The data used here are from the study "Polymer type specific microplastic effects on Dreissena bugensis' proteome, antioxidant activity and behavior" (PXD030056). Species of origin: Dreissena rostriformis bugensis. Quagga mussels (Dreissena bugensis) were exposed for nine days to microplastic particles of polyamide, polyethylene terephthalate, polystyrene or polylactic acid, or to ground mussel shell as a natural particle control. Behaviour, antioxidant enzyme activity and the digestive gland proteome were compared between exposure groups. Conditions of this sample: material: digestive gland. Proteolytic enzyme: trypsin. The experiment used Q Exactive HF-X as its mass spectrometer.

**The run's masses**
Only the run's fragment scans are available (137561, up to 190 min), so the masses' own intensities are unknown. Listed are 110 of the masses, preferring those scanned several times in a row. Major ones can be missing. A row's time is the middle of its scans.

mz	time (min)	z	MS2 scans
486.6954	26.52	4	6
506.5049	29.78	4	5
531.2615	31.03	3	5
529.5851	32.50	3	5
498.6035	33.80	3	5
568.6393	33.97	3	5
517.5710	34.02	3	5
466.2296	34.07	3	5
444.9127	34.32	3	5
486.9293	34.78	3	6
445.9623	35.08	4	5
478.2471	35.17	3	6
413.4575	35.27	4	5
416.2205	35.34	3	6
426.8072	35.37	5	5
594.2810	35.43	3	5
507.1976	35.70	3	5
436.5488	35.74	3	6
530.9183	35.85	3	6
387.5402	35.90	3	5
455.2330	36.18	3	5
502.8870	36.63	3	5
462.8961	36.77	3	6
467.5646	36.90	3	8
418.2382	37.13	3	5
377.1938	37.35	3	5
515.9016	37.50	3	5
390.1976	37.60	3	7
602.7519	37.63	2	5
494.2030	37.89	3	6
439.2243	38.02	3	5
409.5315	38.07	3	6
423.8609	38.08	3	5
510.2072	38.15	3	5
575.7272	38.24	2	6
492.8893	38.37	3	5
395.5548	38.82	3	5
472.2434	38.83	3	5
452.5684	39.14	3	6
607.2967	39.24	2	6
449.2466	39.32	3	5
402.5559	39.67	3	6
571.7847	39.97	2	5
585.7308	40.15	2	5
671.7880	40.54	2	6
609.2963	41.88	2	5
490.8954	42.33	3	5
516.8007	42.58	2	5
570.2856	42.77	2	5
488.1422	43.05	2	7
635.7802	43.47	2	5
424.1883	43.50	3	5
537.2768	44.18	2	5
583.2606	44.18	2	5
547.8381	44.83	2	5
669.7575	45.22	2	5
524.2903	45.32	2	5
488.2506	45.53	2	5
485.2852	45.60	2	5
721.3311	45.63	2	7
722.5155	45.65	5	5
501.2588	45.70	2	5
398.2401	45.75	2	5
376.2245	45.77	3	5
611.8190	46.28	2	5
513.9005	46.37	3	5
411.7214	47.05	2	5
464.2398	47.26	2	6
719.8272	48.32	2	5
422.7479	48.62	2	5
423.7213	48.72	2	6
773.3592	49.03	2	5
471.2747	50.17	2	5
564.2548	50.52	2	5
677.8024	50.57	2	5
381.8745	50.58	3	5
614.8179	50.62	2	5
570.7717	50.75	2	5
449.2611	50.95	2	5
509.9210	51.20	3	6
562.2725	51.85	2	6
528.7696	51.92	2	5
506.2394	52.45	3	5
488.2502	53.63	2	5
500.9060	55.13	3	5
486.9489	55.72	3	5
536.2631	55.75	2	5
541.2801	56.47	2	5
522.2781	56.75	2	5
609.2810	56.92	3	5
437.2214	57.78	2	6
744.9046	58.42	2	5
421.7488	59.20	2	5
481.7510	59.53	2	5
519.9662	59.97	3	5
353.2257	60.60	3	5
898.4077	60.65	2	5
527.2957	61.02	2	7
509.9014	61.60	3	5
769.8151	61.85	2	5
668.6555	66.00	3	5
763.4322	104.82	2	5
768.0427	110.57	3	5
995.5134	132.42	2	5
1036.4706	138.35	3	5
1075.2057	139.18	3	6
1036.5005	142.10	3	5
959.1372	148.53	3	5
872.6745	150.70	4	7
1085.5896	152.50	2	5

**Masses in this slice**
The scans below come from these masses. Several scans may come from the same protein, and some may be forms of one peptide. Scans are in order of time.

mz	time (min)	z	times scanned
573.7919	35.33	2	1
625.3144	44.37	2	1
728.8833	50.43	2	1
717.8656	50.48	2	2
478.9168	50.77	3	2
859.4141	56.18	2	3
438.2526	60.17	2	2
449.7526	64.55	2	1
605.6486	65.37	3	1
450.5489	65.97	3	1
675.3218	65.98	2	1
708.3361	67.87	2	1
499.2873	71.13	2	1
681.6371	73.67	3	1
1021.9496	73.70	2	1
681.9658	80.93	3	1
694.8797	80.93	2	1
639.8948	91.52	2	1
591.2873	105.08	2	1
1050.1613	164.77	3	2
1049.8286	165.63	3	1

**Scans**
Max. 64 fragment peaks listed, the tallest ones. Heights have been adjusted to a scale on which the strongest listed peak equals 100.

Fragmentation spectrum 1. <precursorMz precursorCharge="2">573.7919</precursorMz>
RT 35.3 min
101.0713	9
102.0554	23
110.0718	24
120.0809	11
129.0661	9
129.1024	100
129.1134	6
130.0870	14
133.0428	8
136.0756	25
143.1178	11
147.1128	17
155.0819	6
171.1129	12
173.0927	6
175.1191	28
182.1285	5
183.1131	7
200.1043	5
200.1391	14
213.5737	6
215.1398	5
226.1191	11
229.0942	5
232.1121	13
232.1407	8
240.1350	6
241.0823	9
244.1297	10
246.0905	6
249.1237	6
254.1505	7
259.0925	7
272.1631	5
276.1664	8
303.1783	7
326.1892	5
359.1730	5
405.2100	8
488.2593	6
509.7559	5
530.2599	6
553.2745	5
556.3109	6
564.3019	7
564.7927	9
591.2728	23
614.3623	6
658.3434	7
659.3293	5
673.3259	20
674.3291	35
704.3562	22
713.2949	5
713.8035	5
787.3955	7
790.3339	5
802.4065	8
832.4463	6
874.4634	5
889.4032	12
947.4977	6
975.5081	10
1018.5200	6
What each peak is: 175.1191 = y1, 276.1664 = y2, 405.2100 = y3, 591.2728 = y5, 704.3562 = y6, 832.4463 = y7, 1018.5200 = y9, 509.7559 = y9^2, 129.0661 = b2, 200.1043 = b3, 556.3109 = b6, 101.0713 = a2, 564.7927 = precursor-H2O^2, 102.0554 = imm. E, 129.1134 = imm. R
Candidate peptides:
1. GAADKLADETR	near certain
Source protein: Thioredoxin domain-containing protein (DPMN_031692, A0A9D4M3L0, Dreissena polymorpha)

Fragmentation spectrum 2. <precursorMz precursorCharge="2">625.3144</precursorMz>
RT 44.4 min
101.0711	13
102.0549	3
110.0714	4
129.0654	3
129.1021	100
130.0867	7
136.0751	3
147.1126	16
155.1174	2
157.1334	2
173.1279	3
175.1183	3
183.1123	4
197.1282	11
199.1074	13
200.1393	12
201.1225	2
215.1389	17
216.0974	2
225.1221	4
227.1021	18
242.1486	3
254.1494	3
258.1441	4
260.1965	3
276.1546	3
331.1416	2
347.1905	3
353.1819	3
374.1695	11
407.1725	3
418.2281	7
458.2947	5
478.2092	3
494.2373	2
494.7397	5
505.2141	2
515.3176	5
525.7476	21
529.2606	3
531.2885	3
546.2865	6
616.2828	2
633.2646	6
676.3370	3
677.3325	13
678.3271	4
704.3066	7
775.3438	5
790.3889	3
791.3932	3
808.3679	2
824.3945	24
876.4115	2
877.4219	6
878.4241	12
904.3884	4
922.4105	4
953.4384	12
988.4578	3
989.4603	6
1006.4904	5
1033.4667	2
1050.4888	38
What each peak is: 147.1126 = y1, 276.1546 = y2, 347.1905 = y3, 418.2281 = y4, 546.2865 = y5, 677.3325 = y6, 824.3945 = y7, 953.4384 = y8, 1050.4888 = y9, 525.7476 = y9^2, 200.1393 = b2, 129.1021 = y1-H2O, 130.0867 = y1-NH3, 258.1441 = y2-H2O, 529.2606 = y5-NH3, 1033.4667 = y9-NH3, 183.1123 = b2-NH3, 331.1416 = int(MQA), 374.1695 = int(PEF), 407.1725 = int(FMQ), 478.2092 = int(FMQA), 633.2646 = int(PEFMQ), 704.3066 = int(PEFMQA), 101.0711 = imm. Q, 102.0549 = imm. E
Candidate peptides:
1. AKPEFMQAAEK	near certain
Source protein: Thioredoxin domain-containing protein (DPMN_031692, A0A9D4M3L0, Dreissena polymorpha)

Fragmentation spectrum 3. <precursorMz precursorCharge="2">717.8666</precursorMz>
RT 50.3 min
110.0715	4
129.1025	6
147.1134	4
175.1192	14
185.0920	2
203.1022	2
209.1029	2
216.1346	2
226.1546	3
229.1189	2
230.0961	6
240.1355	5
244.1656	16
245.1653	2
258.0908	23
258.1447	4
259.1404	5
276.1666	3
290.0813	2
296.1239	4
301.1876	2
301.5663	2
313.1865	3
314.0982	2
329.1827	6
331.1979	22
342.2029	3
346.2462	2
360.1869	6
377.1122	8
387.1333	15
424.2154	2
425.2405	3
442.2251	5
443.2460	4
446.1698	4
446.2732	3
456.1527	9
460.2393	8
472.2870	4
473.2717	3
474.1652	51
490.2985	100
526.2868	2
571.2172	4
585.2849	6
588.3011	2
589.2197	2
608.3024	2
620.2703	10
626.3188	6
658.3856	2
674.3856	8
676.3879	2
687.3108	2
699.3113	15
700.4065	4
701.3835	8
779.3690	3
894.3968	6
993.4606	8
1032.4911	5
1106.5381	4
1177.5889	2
What each peak is: 147.1134 = y1, 346.2462 = y3, 779.3690 = y7, 894.3968 = y8, 993.4606 = y9, 1106.5381 = y10, 1177.5889 = y11, 258.1447 = b3, 329.1827 = b4, 129.1025 = y1-H2O, 240.1355 = b3-H2O, 301.1876 = a4
Candidate peptides:
1. GSLAIVDC[Carbamidomethyl]SGEAKK	very likely
Source protein: Thioredoxin domain-containing protein (DPMN_031692, A0A9D4M3L0, Dreissena polymorpha)

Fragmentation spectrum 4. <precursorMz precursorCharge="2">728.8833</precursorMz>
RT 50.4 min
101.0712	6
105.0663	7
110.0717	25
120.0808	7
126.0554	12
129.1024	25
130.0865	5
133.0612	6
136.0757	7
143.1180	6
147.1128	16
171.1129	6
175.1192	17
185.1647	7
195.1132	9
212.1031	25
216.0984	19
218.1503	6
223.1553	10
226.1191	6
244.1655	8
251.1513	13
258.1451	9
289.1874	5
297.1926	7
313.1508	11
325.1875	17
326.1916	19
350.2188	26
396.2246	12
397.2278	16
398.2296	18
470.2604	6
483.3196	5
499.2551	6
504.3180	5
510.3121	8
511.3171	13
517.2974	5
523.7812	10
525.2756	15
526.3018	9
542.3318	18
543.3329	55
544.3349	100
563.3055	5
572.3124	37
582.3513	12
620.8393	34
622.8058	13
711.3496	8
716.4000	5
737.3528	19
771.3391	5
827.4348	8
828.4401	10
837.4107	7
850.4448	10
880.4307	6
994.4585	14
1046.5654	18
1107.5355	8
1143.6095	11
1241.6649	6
What each peak is: 147.1128 = y1, 994.4585 = y8, 1107.5355 = y9, 622.8058 = y10^2, 350.2188 = b3, 129.1024 = y1-H2O, 130.0865 = y1-NH3, 258.1451 = y2-NH3, 185.1647 = a2, 101.0712 = imm. Q, 110.0717 = imm. H, 120.0808 = imm. F
Candidate peptides:
1. VIHINSEQNFQK	very likely
Source protein: Thioredoxin domain-containing protein (DPMN_031692, A0A9D4M3L0, Dreissena polymorpha)

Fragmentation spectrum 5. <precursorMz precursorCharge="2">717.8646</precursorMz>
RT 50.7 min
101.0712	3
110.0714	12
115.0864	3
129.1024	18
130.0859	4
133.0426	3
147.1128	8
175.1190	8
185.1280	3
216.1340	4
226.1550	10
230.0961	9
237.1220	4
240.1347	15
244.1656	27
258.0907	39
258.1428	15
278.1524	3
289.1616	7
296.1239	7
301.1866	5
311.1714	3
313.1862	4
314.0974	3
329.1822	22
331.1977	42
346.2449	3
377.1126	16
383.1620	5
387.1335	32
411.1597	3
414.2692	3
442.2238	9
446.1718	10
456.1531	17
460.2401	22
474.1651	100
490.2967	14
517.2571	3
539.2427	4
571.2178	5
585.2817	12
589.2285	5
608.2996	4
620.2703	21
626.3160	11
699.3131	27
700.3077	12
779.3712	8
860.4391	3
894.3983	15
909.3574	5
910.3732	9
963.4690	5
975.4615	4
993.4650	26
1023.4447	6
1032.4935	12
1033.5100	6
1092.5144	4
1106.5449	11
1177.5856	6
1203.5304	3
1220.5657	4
Same precursor as scan 3 and at about the same time. Recurring here: scan 3's b4, y1, y3, y7, y8, y9, y10 and y11.
What each peak is: 147.1128 = y1, 346.2449 = y3, 779.3712 = y7, 894.3983 = y8, 993.4650 = y9, 1106.5449 = y10, 1177.5856 = y11, 258.1428 = b3, 329.1822 = b4, 129.1024 = y1-H2O, 130.0859 = y1-NH3, 975.4615 = y9-H2O, 240.1347 = b3-H2O, 311.1714 = b4-H2O, 301.1866 = a4, 133.0426 = imm. C(cam)
Candidate peptides:
1. GSLAIVDC[Carbamidomethyl]SGEAKK	near certain
Source protein: Thioredoxin domain-containing protein (DPMN_031692, A0A9D4M3L0, Dreissena polymorpha)

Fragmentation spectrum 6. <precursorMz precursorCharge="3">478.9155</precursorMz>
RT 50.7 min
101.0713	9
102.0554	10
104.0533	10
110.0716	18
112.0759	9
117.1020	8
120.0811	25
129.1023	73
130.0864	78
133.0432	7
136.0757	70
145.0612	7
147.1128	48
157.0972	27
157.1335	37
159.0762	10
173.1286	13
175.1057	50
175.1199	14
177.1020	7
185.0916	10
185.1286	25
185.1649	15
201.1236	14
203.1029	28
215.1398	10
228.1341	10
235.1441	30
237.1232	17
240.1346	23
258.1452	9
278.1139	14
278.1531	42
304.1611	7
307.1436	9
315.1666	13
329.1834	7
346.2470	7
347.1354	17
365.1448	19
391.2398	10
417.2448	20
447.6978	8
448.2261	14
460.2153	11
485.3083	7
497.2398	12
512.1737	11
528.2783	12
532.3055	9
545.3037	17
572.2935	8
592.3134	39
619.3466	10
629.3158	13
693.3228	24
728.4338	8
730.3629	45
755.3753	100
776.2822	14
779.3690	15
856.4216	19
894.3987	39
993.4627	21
Same neutral mass as scan 3, at another charge and at about the same time. Shared peaks include that scan's b3, b4, y1, y3, y7, y8 and y9.
What each peak is: 147.1128 = y1, 346.2470 = y3, 532.3055 = y5, 619.3466 = y6, 779.3690 = y7, 894.3987 = y8, 447.6978 = y8^2, 993.4627 = y9, 497.2398 = y9^2, 145.0612 = b2, 258.1452 = b3, 329.1834 = b4, 129.1023 = y1-H2O, 130.0864 = y1-NH3, 240.1346 = b3-H2O, 102.0554 = imm. E, 133.0432 = imm. C(cam)
Candidate peptides:
1. GSLAIVDC[Carbamidomethyl]SGEAKK	near certain
Source protein: Thioredoxin domain-containing protein (DPMN_031692, A0A9D4M3L0, Dreissena polymorpha)

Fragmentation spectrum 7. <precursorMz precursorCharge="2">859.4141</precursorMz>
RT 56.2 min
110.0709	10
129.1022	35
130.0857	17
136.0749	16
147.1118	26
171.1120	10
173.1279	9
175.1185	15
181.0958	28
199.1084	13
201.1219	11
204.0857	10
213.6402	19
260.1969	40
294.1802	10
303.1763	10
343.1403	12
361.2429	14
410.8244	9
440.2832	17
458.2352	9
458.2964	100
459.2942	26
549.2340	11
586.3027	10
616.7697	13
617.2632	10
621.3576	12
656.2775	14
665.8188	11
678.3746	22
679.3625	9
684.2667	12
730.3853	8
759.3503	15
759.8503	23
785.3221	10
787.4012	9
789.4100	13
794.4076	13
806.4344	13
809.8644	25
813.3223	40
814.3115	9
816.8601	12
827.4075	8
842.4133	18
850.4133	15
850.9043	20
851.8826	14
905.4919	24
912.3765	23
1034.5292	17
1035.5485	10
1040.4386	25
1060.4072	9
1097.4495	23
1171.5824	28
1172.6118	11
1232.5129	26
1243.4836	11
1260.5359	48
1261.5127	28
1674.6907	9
What each peak is: 147.1118 = y1, 260.1969 = y2, 361.2429 = y3, 458.2964 = y4, 621.3576 = y5, 678.3746 = y6, 806.4344 = y7, 905.4919 = y8, 1034.5292 = y9, 1171.5824 = y10, 586.3027 = y10^2, 759.3503 = y13^2, 809.8644 = y14^2, 201.1219 = b2, 684.2667 = b6, 813.3223 = b7, 912.3765 = b8, 1040.4386 = b9, 1097.4495 = b10, 549.2340 = b10^2, 1260.5359 = b11, 129.1022 = y1-H2O, 130.0857 = y1-NH3, 440.2832 = y4-H2O, 789.4100 = y7-NH3, 343.1403 = b3-H2O, 1243.4836 = b11-NH3, 173.1279 = a2, 656.2775 = a6, 785.3221 = a7, 850.4133 = precursor-H2O^2, 850.9043 = precursor-NH3^2, 171.1120 = int(PT-CO), 181.0958 = int(PT-H2O), 199.1084 = int(PT), 110.0709 = imm. H, 136.0749 = imm. Y, 759.8503 = y13^2 M+1
Candidate peptides:
1. VTC[Carbamidomethyl]GEHEVQGYPTLK	near certain
Source protein: Thioredoxin domain-containing protein (DPMN_031692, A0A9D4M3L0, Dreissena polymorpha)

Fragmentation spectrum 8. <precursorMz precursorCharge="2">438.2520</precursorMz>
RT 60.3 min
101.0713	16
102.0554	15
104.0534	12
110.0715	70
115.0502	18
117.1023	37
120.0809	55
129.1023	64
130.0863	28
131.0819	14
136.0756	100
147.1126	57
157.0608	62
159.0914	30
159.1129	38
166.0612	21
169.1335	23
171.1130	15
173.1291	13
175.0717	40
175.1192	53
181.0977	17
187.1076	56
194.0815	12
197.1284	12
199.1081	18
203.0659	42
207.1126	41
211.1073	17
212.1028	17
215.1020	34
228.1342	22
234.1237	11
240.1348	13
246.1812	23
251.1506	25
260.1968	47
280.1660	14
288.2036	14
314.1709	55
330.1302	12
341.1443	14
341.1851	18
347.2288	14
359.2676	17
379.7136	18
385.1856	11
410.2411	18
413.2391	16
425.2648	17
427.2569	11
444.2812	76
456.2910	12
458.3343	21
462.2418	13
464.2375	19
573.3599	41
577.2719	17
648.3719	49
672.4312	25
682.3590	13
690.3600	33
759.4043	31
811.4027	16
What each peak is: 147.1126 = y1, 246.1812 = y2, 347.2288 = y3, 444.2812 = y4, 648.3719 = y6, 228.1342 = b2, 129.1023 = y1-H2O, 130.0863 = y1-NH3, 427.2569 = y4-NH3, 759.4043 = y7-NH3, 379.7136 = y7-H2O^2, 211.1073 = b2-NH3, 101.0713 = imm. Q, 120.0809 = imm. F
Candidate peptides:
1. VQGFPTVK	very likely
Source protein: Thioredoxin domain-containing protein (DPMN_031692, A0A9D4M3L0, Dreissena polymorpha)

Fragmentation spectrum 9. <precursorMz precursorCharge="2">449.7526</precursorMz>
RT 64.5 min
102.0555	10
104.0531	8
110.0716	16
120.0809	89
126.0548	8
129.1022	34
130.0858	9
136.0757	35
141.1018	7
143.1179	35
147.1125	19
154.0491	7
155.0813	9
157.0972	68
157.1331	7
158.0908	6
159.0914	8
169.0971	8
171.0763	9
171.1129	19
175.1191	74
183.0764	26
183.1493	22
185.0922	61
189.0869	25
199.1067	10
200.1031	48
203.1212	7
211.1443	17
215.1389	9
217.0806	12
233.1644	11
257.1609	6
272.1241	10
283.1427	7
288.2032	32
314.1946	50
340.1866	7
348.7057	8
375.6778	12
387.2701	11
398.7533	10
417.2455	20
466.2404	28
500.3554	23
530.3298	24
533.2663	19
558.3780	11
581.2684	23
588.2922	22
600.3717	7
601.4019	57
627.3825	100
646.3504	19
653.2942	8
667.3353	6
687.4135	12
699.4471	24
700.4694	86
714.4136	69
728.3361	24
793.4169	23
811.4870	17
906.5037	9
What each peak is: 175.1191 = y1, 288.2032 = y2, 417.2455 = y3, 530.3298 = y4, 627.3825 = y5, 314.1946 = y5^2, 714.4136 = y6, 185.0922 = b2, 272.1241 = b3, 158.0908 = y1-NH3, 348.7057 = y6-H2O^2, 157.0972 = a2, 340.1866 = int(PLE), 102.0555 = imm. E
Candidate peptides:
1. SPSPLELR	near certain
Source protein: Thioredoxin domain-containing protein (DPMN_031692, A0A9D4M3L0, Dreissena polymorpha)

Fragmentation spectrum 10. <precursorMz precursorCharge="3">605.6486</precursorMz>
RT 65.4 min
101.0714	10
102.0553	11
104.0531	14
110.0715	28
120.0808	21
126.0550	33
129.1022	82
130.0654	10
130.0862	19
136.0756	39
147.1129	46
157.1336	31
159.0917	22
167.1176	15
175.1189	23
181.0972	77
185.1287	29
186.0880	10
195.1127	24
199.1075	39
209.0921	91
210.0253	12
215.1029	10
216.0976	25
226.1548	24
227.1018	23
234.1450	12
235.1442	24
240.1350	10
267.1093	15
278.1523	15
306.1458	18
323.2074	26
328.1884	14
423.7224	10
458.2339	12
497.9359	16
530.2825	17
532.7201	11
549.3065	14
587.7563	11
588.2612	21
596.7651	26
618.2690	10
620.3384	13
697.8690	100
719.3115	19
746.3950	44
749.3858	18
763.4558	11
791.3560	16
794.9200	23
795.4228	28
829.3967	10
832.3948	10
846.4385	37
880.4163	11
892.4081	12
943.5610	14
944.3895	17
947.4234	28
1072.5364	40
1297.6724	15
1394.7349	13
What each peak is: 147.1129 = y1, 620.3384 = y5, 749.3858 = y6, 846.4385 = y7, 423.7224 = y7^2, 1072.5364 = y9, 1297.6724 = y11, 1394.7349 = y12, 697.8690 = y12^2, 746.3950 = y13^2, 497.9359 = y13^3, 794.9200 = y14^2, 530.2825 = y14^3, 227.1018 = b2, 129.1022 = y1-H2O, 130.0862 = y1-NH3, 829.3967 = y7-NH3, 209.0921 = b2-H2O, 306.1458 = b3-H2O, 102.0553 = a1, 199.1075 = a2, 323.2074 = int(PPK), 549.3065 = int(PPKPE), 159.0917 = imm. W, 795.4228 = y14^2 M+1
Candidate peptides:
1. EPPPPPKPEPEWSTVK	near certain
Source protein: Thioredoxin domain-containing protein (DPMN_031692, A0A9D4M3L0, Dreissena polymorpha)

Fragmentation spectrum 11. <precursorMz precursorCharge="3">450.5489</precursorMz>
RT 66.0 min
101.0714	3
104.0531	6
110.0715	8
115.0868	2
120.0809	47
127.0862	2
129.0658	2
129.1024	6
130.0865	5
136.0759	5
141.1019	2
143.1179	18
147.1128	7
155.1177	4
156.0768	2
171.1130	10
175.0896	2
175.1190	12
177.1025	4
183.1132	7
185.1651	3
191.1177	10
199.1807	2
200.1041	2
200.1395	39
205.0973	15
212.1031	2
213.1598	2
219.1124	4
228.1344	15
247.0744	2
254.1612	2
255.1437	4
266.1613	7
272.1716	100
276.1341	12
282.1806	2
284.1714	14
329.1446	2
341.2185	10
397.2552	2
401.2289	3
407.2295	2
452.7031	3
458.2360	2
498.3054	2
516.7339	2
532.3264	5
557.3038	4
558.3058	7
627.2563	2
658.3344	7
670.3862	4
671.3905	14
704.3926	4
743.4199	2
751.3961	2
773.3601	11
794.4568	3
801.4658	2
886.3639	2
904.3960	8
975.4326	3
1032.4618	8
What each peak is: 147.1128 = y1, 284.1714 = y2, 397.2552 = y3, 498.3054 = y4, 658.3344 = y5, 773.3601 = y6, 904.3960 = y7, 452.7031 = y7^2, 975.4326 = y8, 1032.4618 = y9, 516.7339 = y9^2, 171.1130 = b2, 129.1024 = y1-H2O, 130.0865 = y1-NH3, 266.1613 = y2-H2O, 143.1179 = a2, 276.1341 = int(AFG), 104.0531 = imm. M, 110.0715 = imm. H, 120.0809 = imm. F
Candidate peptides:
1. VAFGAMDC[Carbamidomethyl]TIHK	near certain
Source protein: Thioredoxin domain-containing protein (DPMN_031692, A0A9D4M3L0, Dreissena polymorpha)

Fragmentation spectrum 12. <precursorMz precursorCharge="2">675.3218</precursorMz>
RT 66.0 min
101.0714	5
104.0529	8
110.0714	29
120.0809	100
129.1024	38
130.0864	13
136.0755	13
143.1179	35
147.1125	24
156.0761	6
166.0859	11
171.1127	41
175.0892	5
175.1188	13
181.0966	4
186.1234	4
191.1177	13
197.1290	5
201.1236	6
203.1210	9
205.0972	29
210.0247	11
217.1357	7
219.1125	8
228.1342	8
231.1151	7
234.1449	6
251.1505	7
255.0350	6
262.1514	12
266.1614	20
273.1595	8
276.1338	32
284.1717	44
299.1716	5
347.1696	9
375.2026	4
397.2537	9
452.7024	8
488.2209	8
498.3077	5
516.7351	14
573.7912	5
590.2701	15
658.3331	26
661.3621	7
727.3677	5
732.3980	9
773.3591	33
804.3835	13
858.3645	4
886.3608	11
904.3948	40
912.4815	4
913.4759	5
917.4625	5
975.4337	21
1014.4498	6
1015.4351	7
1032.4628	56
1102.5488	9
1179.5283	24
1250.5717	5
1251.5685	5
The same neutral mass as scan 11, in a different charge state and at about the same time. Recurring here: that scan's y4, y5, y6, y7, y7^2, y8, y9 and y9^2.
What each peak is: 147.1125 = y1, 284.1717 = y2, 397.2537 = y3, 498.3077 = y4, 658.3331 = y5, 773.3591 = y6, 904.3948 = y7, 452.7024 = y7^2, 975.4337 = y8, 488.2209 = y8^2, 1032.4628 = y9, 516.7351 = y9^2, 1179.5283 = y10, 590.2701 = y10^2, 1250.5717 = y11, 171.1127 = b2, 375.2026 = b4, 129.1024 = y1-H2O, 130.0864 = y1-NH3, 266.1614 = y2-H2O, 1014.4498 = y9-H2O, 1015.4351 = y9-NH3, 143.1179 = a2, 191.1177 = int(AF-CO), 205.0972 = int(FG), 219.1125 = int(AF), 251.1505 = int(IH), 276.1338 = int(AFG), 347.1696 = int(AFGA), 104.0529 = imm. M, 110.0714 = imm. H, 120.0809 = imm. F, 1251.5685 = y11 M+1
Candidate peptides:
1. VAFGAMDC[Carbamidomethyl]TIHK	near certain
Source protein: Thioredoxin domain-containing protein (DPMN_031692, A0A9D4M3L0, Dreissena polymorpha)

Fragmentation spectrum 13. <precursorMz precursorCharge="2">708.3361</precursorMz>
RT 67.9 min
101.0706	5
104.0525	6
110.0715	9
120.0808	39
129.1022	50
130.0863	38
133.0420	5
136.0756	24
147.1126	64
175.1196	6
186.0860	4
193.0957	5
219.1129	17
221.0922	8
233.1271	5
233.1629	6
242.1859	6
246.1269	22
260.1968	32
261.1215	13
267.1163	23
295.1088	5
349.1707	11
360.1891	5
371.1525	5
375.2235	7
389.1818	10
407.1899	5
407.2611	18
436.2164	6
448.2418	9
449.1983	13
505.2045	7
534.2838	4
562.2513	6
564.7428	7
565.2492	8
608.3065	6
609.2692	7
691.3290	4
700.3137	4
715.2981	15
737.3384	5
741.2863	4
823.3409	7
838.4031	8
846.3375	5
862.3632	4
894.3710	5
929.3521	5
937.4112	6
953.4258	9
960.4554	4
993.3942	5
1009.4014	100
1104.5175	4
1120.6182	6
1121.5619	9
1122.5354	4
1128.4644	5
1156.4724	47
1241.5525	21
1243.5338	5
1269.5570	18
What each peak is: 147.1126 = y1, 260.1968 = y2, 407.2611 = y3, 1121.5619 = y10, 295.1088 = b2, 565.2492 = b5, 823.3409 = b7, 894.3710 = b8, 1009.4014 = b9, 505.2045 = b9^2, 1156.4724 = b10, 1269.5570 = b11, 129.1022 = y1-H2O, 130.0863 = y1-NH3, 242.1859 = y2-H2O, 1104.5175 = y10-NH3, 267.1163 = a2, 1241.5525 = a11, 104.0525 = imm. M, 120.0808 = imm. F, 136.0756 = imm. Y
Candidate peptides:
1. YMGGREEADFLK	near certain
Source protein: Thioredoxin domain-containing protein (DPMN_031692, A0A9D4M3L0, Dreissena polymorpha)

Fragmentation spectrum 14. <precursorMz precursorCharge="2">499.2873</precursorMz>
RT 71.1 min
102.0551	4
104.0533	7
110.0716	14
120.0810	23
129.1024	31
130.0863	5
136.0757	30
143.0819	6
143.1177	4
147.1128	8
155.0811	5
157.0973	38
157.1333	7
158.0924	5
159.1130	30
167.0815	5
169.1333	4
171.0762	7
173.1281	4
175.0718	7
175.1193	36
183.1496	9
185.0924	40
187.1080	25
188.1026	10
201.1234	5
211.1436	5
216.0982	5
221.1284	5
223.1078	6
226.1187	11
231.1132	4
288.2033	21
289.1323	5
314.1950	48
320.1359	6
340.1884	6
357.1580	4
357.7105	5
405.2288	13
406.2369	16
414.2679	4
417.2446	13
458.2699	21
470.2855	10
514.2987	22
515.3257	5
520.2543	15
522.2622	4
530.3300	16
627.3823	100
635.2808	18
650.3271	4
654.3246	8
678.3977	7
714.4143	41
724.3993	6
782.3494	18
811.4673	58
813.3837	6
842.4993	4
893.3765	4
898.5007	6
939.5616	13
Compared with scan 9, the neutral mass is about 99.07 Da heavier. Recurring here: scan 9's y1, y2, y3, y4, y5, y5^2 and y6.
What each peak is: 175.1193 = y1, 288.2033 = y2, 417.2446 = y3, 530.3300 = y4, 627.3823 = y5, 314.1950 = y5^2, 714.4143 = y6, 357.7105 = y6^2, 811.4673 = y7, 406.2369 = y7^2, 898.5007 = y8, 187.1080 = b2, 158.0924 = y1-NH3, 159.1130 = a2, 157.0973 = int(SP-CO), 167.0815 = int(SP-H2O), 183.1496 = int(PL-CO), 185.0924 = int(SP), 211.1436 = int(PL), 340.1884 = int(PLE), 102.0551 = imm. E
Candidate peptides:
1. VSPSPLELR	near certain
Source protein: Thioredoxin domain-containing protein (DPMN_031692, A0A9D4M3L0, Dreissena polymorpha)

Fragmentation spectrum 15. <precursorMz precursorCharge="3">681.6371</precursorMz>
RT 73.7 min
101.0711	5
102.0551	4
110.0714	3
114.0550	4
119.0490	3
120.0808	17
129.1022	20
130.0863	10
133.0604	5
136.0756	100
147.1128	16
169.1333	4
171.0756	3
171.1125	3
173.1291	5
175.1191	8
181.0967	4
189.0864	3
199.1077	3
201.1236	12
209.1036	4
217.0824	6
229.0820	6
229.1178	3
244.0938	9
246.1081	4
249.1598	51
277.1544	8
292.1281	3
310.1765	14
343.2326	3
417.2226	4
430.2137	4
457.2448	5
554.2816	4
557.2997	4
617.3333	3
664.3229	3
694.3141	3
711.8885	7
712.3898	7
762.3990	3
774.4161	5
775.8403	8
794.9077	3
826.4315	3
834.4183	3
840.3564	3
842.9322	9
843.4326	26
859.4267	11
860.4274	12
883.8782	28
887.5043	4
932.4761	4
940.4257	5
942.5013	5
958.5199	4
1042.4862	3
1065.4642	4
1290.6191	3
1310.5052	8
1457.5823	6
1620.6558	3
What each peak is: 147.1128 = y1, 310.1765 = y2, 457.2448 = y3, 694.3141 = y11^2, 775.8403 = y12^2, 840.3564 = y13^2, 883.8782 = y14^2, 940.4257 = y15^2, 277.1544 = b2, 129.1022 = y1-H2O, 130.0863 = y1-NH3, 249.1598 = a2, 173.1291 = int(LS-CO), 189.0864 = int(SE-CO), 201.1236 = int(LS), 217.0824 = int(SE), 102.0551 = imm. E, 120.0808 = imm. F, 136.0756 = imm. Y
Candidate peptides:
1. YLSEYNGDRTEEEFYK	near certain
Source protein: Thioredoxin domain-containing protein (DPMN_031692, A0A9D4M3L0, Dreissena polymorpha)

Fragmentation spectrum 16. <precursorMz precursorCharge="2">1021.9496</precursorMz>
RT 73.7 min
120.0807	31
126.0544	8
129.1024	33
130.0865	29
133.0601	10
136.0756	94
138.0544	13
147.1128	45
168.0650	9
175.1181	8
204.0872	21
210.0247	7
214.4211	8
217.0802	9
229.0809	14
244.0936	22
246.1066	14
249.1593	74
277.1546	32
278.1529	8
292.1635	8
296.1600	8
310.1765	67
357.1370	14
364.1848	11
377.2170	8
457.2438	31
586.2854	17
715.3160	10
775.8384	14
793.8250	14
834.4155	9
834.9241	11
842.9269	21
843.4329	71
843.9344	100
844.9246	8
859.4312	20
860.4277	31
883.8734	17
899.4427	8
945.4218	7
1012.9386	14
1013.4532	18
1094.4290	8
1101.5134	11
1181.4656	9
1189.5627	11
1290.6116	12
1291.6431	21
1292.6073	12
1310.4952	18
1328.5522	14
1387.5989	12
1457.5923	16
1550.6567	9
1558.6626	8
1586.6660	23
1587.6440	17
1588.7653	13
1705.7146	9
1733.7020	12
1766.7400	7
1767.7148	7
Same neutral mass as scan 15, at another charge and at about the same time. The peaks in common include that scan's b2, y1, y2, y3, y12^2 and y14^2.
What each peak is: 147.1128 = y1, 310.1765 = y2, 457.2438 = y3, 586.2854 = y4, 715.3160 = y5, 945.4218 = y7, 1101.5134 = y8, 1387.5989 = y11, 1550.6567 = y12, 775.8384 = y12^2, 1766.7400 = y14, 883.8734 = y14^2, 277.1546 = b2, 364.1848 = b3, 1328.5522 = b11, 1457.5923 = b12, 1586.6660 = b13, 793.8250 = b13^2, 1733.7020 = b14, 129.1024 = y1-H2O, 130.0865 = y1-NH3, 292.1635 = y2-H2O, 249.1593 = a2, 1558.6626 = a13, 1705.7146 = a14, 1012.9386 = precursor-H2O^2, 1013.4532 = precursor-NH3^2, 217.0802 = int(SE), 120.0807 = imm. F, 136.0756 = imm. Y
Candidate peptides:
1. YLSEYNGDRTEEEFYK	near certain
Source protein: Thioredoxin domain-containing protein (DPMN_031692, A0A9D4M3L0, Dreissena polymorpha)

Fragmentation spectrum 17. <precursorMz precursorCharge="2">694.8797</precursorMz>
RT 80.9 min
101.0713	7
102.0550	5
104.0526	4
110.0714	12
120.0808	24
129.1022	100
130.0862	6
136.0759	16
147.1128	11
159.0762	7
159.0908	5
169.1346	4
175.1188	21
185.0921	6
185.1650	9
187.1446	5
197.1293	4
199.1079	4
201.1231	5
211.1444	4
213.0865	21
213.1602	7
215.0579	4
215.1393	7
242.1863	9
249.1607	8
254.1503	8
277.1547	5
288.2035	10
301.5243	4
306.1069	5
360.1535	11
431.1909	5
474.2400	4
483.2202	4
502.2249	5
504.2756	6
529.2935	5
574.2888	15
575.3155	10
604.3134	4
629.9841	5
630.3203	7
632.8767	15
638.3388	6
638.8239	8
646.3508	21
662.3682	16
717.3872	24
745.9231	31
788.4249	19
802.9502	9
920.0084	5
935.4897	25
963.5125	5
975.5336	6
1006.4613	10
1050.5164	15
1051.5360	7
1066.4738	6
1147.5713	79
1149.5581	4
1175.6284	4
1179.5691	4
What each peak is: 175.1188 = y1, 288.2035 = y2, 504.2756 = y4, 575.3155 = y5, 646.3508 = y6, 717.3872 = y7, 788.4249 = y8, 935.4897 = y9, 1050.5164 = y10, 1147.5713 = y11, 574.2888 = y11^2, 638.3388 = y12^2, 242.1863 = b2, 360.1535 = int(PDF), 431.1909 = int(PDFA), 502.2249 = int(PDFAA), 102.0550 = imm. E, 120.0808 = imm. F
Candidate peptides:
1. LKPDFAAAASELR	near certain
Source protein: Thioredoxin domain-containing protein (DPMN_031692, A0A9D4M3L0, Dreissena polymorpha)

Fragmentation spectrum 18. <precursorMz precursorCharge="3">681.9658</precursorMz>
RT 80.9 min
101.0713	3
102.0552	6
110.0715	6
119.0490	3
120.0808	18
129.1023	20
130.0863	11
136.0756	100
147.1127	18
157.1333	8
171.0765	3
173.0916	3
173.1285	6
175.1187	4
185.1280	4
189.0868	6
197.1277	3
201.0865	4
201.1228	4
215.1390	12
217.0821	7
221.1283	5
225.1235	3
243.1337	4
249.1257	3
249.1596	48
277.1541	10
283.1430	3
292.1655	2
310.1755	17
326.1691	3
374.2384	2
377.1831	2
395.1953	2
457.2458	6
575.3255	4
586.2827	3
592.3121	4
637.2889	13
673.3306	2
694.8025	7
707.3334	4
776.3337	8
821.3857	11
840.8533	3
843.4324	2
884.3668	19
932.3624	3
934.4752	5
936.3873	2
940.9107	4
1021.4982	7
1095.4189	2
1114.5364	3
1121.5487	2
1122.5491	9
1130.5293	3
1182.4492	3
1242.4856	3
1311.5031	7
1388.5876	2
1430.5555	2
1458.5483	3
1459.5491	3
Against scan 15, this peptide measures about 0.99 Da heavier. The peaks in common include scan 15's b2, y1, y2 and y3. Moved by the same mass, divided by the ion's charge: scan 15's y11^2 to 694.8025, y12^2 to 776.3337, y13^2 to 840.8533, y14^2 to 884.3668, y15^2 to 940.9107.
What each peak is: 147.1127 = y1, 310.1755 = y2, 457.2458 = y3, 586.2827 = y4, 637.2889 = y10^2, 1388.5876 = y11, 694.8025 = y11^2, 776.3337 = y12^2, 840.8533 = y13^2, 884.3668 = y14^2, 940.9107 = y15^2, 277.1541 = b2, 129.1023 = y1-H2O, 130.0863 = y1-NH3, 292.1655 = y2-H2O, 249.1596 = a2, 173.1285 = int(LS-CO), 189.0868 = int(SE-CO), 201.1228 = int(LS), 217.0821 = int(SE), 102.0552 = imm. E, 120.0808 = imm. F, 136.0756 = imm. Y
Candidate peptides:
1. YLSEYN[Deamidated]GDRTEEEFYK	near certain
Source protein: Thioredoxin domain-containing protein (DPMN_031692, A0A9D4M3L0, Dreissena polymorpha)

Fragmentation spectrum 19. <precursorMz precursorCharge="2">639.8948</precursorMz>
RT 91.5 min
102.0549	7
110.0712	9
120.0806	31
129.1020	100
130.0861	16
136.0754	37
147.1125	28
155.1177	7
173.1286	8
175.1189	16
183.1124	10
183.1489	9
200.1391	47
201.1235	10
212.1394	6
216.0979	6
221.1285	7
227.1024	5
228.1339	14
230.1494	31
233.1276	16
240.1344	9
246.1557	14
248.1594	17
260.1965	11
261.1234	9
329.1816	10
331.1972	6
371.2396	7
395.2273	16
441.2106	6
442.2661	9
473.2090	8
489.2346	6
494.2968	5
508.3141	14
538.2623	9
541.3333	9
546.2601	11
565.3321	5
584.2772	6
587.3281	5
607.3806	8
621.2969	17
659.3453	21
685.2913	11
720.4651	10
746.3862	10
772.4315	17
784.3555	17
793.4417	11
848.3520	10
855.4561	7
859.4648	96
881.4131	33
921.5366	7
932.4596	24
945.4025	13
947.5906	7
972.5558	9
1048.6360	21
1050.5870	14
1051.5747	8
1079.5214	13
What each peak is: 147.1125 = y1, 248.1594 = y2, 395.2273 = y3, 508.3141 = y4, 607.3806 = y5, 720.4651 = y6, 947.5906 = y8, 1048.6360 = y9, 230.1494 = b2, 331.1972 = b3, 129.1020 = y1-H2O, 130.0861 = y1-NH3, 212.1394 = b2-H2O, 329.1816 = int(TNL), 442.2661 = int(TNLL), 120.0806 = imm. F
Candidate peptides:
1. TKTNLLVIFTK selected as M+1	near certain
Source protein: Thioredoxin domain-containing protein (DPMN_031692, A0A9D4M3L0, Dreissena polymorpha)

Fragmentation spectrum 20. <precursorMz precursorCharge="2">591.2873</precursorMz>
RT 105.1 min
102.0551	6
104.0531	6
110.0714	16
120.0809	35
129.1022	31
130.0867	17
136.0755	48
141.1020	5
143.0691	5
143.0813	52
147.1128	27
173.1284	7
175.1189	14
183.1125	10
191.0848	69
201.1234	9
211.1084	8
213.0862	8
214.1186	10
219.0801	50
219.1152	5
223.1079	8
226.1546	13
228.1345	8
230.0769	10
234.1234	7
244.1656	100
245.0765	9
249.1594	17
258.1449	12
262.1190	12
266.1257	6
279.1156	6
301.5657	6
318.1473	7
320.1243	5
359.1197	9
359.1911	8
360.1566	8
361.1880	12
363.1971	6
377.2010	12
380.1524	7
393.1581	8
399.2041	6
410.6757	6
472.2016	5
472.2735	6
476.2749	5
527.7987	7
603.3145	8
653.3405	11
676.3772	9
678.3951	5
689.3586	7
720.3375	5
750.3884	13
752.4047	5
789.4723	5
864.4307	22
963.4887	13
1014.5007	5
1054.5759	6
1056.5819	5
What each peak is: 147.1128 = y1, 244.1656 = y2, 359.1911 = y3, 472.2735 = y4, 603.3145 = y5, 750.3884 = y6, 864.4307 = y7, 963.4887 = y8, 219.0801 = b2, 318.1473 = b3, 129.1022 = y1-H2O, 130.0867 = y1-NH3, 226.1546 = y2-H2O, 191.0848 = a2, 213.0862 = int(DP), 214.1186 = int(VN), 234.1234 = int(NF-CO), 262.1190 = int(NF), 279.1156 = int(FM), 360.1566 = int(MLD), 361.1880 = int(VNF), 393.1581 = int(NFM), 104.0531 = imm. M, 120.0809 = imm. F
Candidate peptides:
1. SMVNFMLDPK	near certain
Source protein: Thioredoxin domain-containing protein (DPMN_031692, A0A9D4M3L0, Dreissena polymorpha)

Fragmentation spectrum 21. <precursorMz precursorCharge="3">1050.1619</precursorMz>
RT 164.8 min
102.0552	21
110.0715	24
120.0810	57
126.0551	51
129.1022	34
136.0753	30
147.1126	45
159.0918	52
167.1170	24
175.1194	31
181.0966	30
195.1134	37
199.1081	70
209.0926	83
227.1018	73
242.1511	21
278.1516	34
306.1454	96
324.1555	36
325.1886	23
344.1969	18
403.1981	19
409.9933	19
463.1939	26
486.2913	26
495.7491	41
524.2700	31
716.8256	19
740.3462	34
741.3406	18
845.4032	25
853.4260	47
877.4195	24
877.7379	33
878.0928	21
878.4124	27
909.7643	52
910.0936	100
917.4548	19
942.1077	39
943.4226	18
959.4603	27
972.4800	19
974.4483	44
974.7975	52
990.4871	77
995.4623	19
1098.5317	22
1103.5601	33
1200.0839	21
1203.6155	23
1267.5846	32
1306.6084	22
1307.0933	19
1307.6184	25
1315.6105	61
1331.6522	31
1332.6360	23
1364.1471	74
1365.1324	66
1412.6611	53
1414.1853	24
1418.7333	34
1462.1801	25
What each peak is: 147.1126 = y1, 524.2700 = y4, 740.3462 = y6, 853.4260 = y7, 990.4871 = y8, 495.7491 = y8^2, 1103.5601 = y9, 1418.7333 = y12, 1315.6105 = y23^2, 1364.1471 = y24^2, 1412.6611 = y25^2, 942.1077 = y25^3, 227.1018 = b2, 324.1555 = b3, 129.1022 = y1-H2O, 972.4800 = y8-H2O, 1306.6084 = y23-H2O^2, 1307.0933 = y23-NH3^2, 209.0926 = b2-H2O, 306.1454 = b3-H2O, 403.1981 = b4-H2O, 102.0552 = a1, 199.1081 = a2, 167.1170 = int(PP-CO), 195.1134 = int(PP), 110.0715 = imm. H, 120.0810 = imm. F, 159.0918 = imm. W
Candidate peptides:
1. EPPPPAPEEQSWADTPSEVIHLTDETFK selected as M+1	very likely
Source protein: Thioredoxin domain-containing protein (DPMN_031692, A0A9D4M3L0, Dreissena polymorpha)

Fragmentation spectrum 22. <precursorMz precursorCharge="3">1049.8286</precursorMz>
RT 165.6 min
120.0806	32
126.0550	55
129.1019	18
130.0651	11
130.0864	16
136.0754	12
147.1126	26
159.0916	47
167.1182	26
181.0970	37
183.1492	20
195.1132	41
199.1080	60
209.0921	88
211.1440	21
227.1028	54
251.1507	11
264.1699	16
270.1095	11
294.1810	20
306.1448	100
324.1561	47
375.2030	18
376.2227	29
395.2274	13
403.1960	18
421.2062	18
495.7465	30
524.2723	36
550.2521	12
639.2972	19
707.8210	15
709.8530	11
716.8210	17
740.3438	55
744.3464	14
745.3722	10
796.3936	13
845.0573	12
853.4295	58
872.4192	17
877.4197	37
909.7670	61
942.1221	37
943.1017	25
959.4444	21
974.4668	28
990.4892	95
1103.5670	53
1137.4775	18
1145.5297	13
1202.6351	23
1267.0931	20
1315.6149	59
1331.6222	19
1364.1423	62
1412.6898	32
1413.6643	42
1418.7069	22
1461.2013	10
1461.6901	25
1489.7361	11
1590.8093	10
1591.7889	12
What each peak is: 147.1126 = y1, 294.1810 = y2, 395.2274 = y3, 524.2723 = y4, 639.2972 = y5, 740.3438 = y6, 853.4295 = y7, 990.4892 = y8, 495.7465 = y8^2, 1103.5670 = y9, 1202.6351 = y10, 1418.7069 = y12, 709.8530 = y12^2, 1315.6149 = y23^2, 1364.1423 = y24^2, 1461.2013 = y26^2, 974.4668 = y26^3, 227.1028 = b2, 324.1561 = b3, 421.2062 = b4, 129.1019 = y1-H2O, 130.0864 = y1-NH3, 209.0921 = b2-H2O, 306.1448 = b3-H2O, 403.1960 = b4-H2O, 199.1080 = a2, 167.1182 = int(PP-CO), 195.1132 = int(PP), 251.1507 = int(IH), 120.0806 = imm. F, 159.0916 = imm. W
Candidate peptides:
1. EPPPPAPEEQSWADTPSEVIHLTDETFK	near certain
Source protein: Thioredoxin domain-containing protein (DPMN_031692, A0A9D4M3L0, Dreissena polymorpha)

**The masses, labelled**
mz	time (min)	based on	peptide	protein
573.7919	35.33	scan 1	GAADKLADETR	Thioredoxin domain-containing protein (A0A9D4M3L0)
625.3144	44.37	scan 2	AKPEFMQAAEK	Thioredoxin domain-containing protein (A0A9D4M3L0)
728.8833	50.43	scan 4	VIHINSEQNFQK	Thioredoxin domain-containing protein (A0A9D4M3L0)
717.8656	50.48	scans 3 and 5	GSLAIVDC[Carbamidomethyl]SGEAKK	Thioredoxin domain-containing protein (A0A9D4M3L0)
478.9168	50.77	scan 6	GSLAIVDC[Carbamidomethyl]SGEAKK	Thioredoxin domain-containing protein (A0A9D4M3L0)
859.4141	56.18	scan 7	VTC[Carbamidomethyl]GEHEVQGYPTLK	Thioredoxin domain-containing protein (A0A9D4M3L0)
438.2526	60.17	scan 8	VQGFPTVK	Thioredoxin domain-containing protein (A0A9D4M3L0)
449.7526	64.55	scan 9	SPSPLELR	Thioredoxin domain-containing protein (A0A9D4M3L0)
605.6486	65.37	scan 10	EPPPPPKPEPEWSTVK	Thioredoxin domain-containing protein (A0A9D4M3L0)
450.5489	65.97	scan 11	VAFGAMDC[Carbamidomethyl]TIHK	Thioredoxin domain-containing protein (A0A9D4M3L0)
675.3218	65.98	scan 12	VAFGAMDC[Carbamidomethyl]TIHK	Thioredoxin domain-containing protein (A0A9D4M3L0)
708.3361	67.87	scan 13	YMGGREEADFLK	Thioredoxin domain-containing protein (A0A9D4M3L0)
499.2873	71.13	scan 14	VSPSPLELR	Thioredoxin domain-containing protein (A0A9D4M3L0)
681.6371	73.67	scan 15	YLSEYNGDRTEEEFYK	Thioredoxin domain-containing protein (A0A9D4M3L0)
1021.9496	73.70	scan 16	YLSEYNGDRTEEEFYK	Thioredoxin domain-containing protein (A0A9D4M3L0)
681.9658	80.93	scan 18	YLSEYN[Deamidated]GDRTEEEFYK	Thioredoxin domain-containing protein (A0A9D4M3L0)
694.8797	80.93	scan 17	LKPDFAAAASELR	Thioredoxin domain-containing protein (A0A9D4M3L0)
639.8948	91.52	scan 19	TKTNLLVIFTK selected as M+1	Thioredoxin domain-containing protein (A0A9D4M3L0)
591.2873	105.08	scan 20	SMVNFMLDPK	Thioredoxin domain-containing protein (A0A9D4M3L0)
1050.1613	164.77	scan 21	EPPPPAPEEQSWADTPSEVIHLTDETFK selected as M+1	Thioredoxin domain-containing protein (A0A9D4M3L0)
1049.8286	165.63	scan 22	EPPPPAPEEQSWADTPSEVIHLTDETFK	Thioredoxin domain-containing protein (A0A9D4M3L0)

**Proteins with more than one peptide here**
- Scans 1, 2, 3, 4, 5, 6, 7, 8, 9, 10, 11, 12, 13, 14, 15, 16, 17, 18, 19, 20, 21 and 22: 16 peptides of Thioredoxin domain-containing protein (DPMN_031692, A0A9D4M3L0, Dreissena polymorpha). These scans cover residues 43-53, 76-89, 96-104, 123-132, 146-157, 181-193, 340-347, 375-402, 426-436, 443-469, 480-491, 630-645, 687-697 and 732-747 of its 759 residues.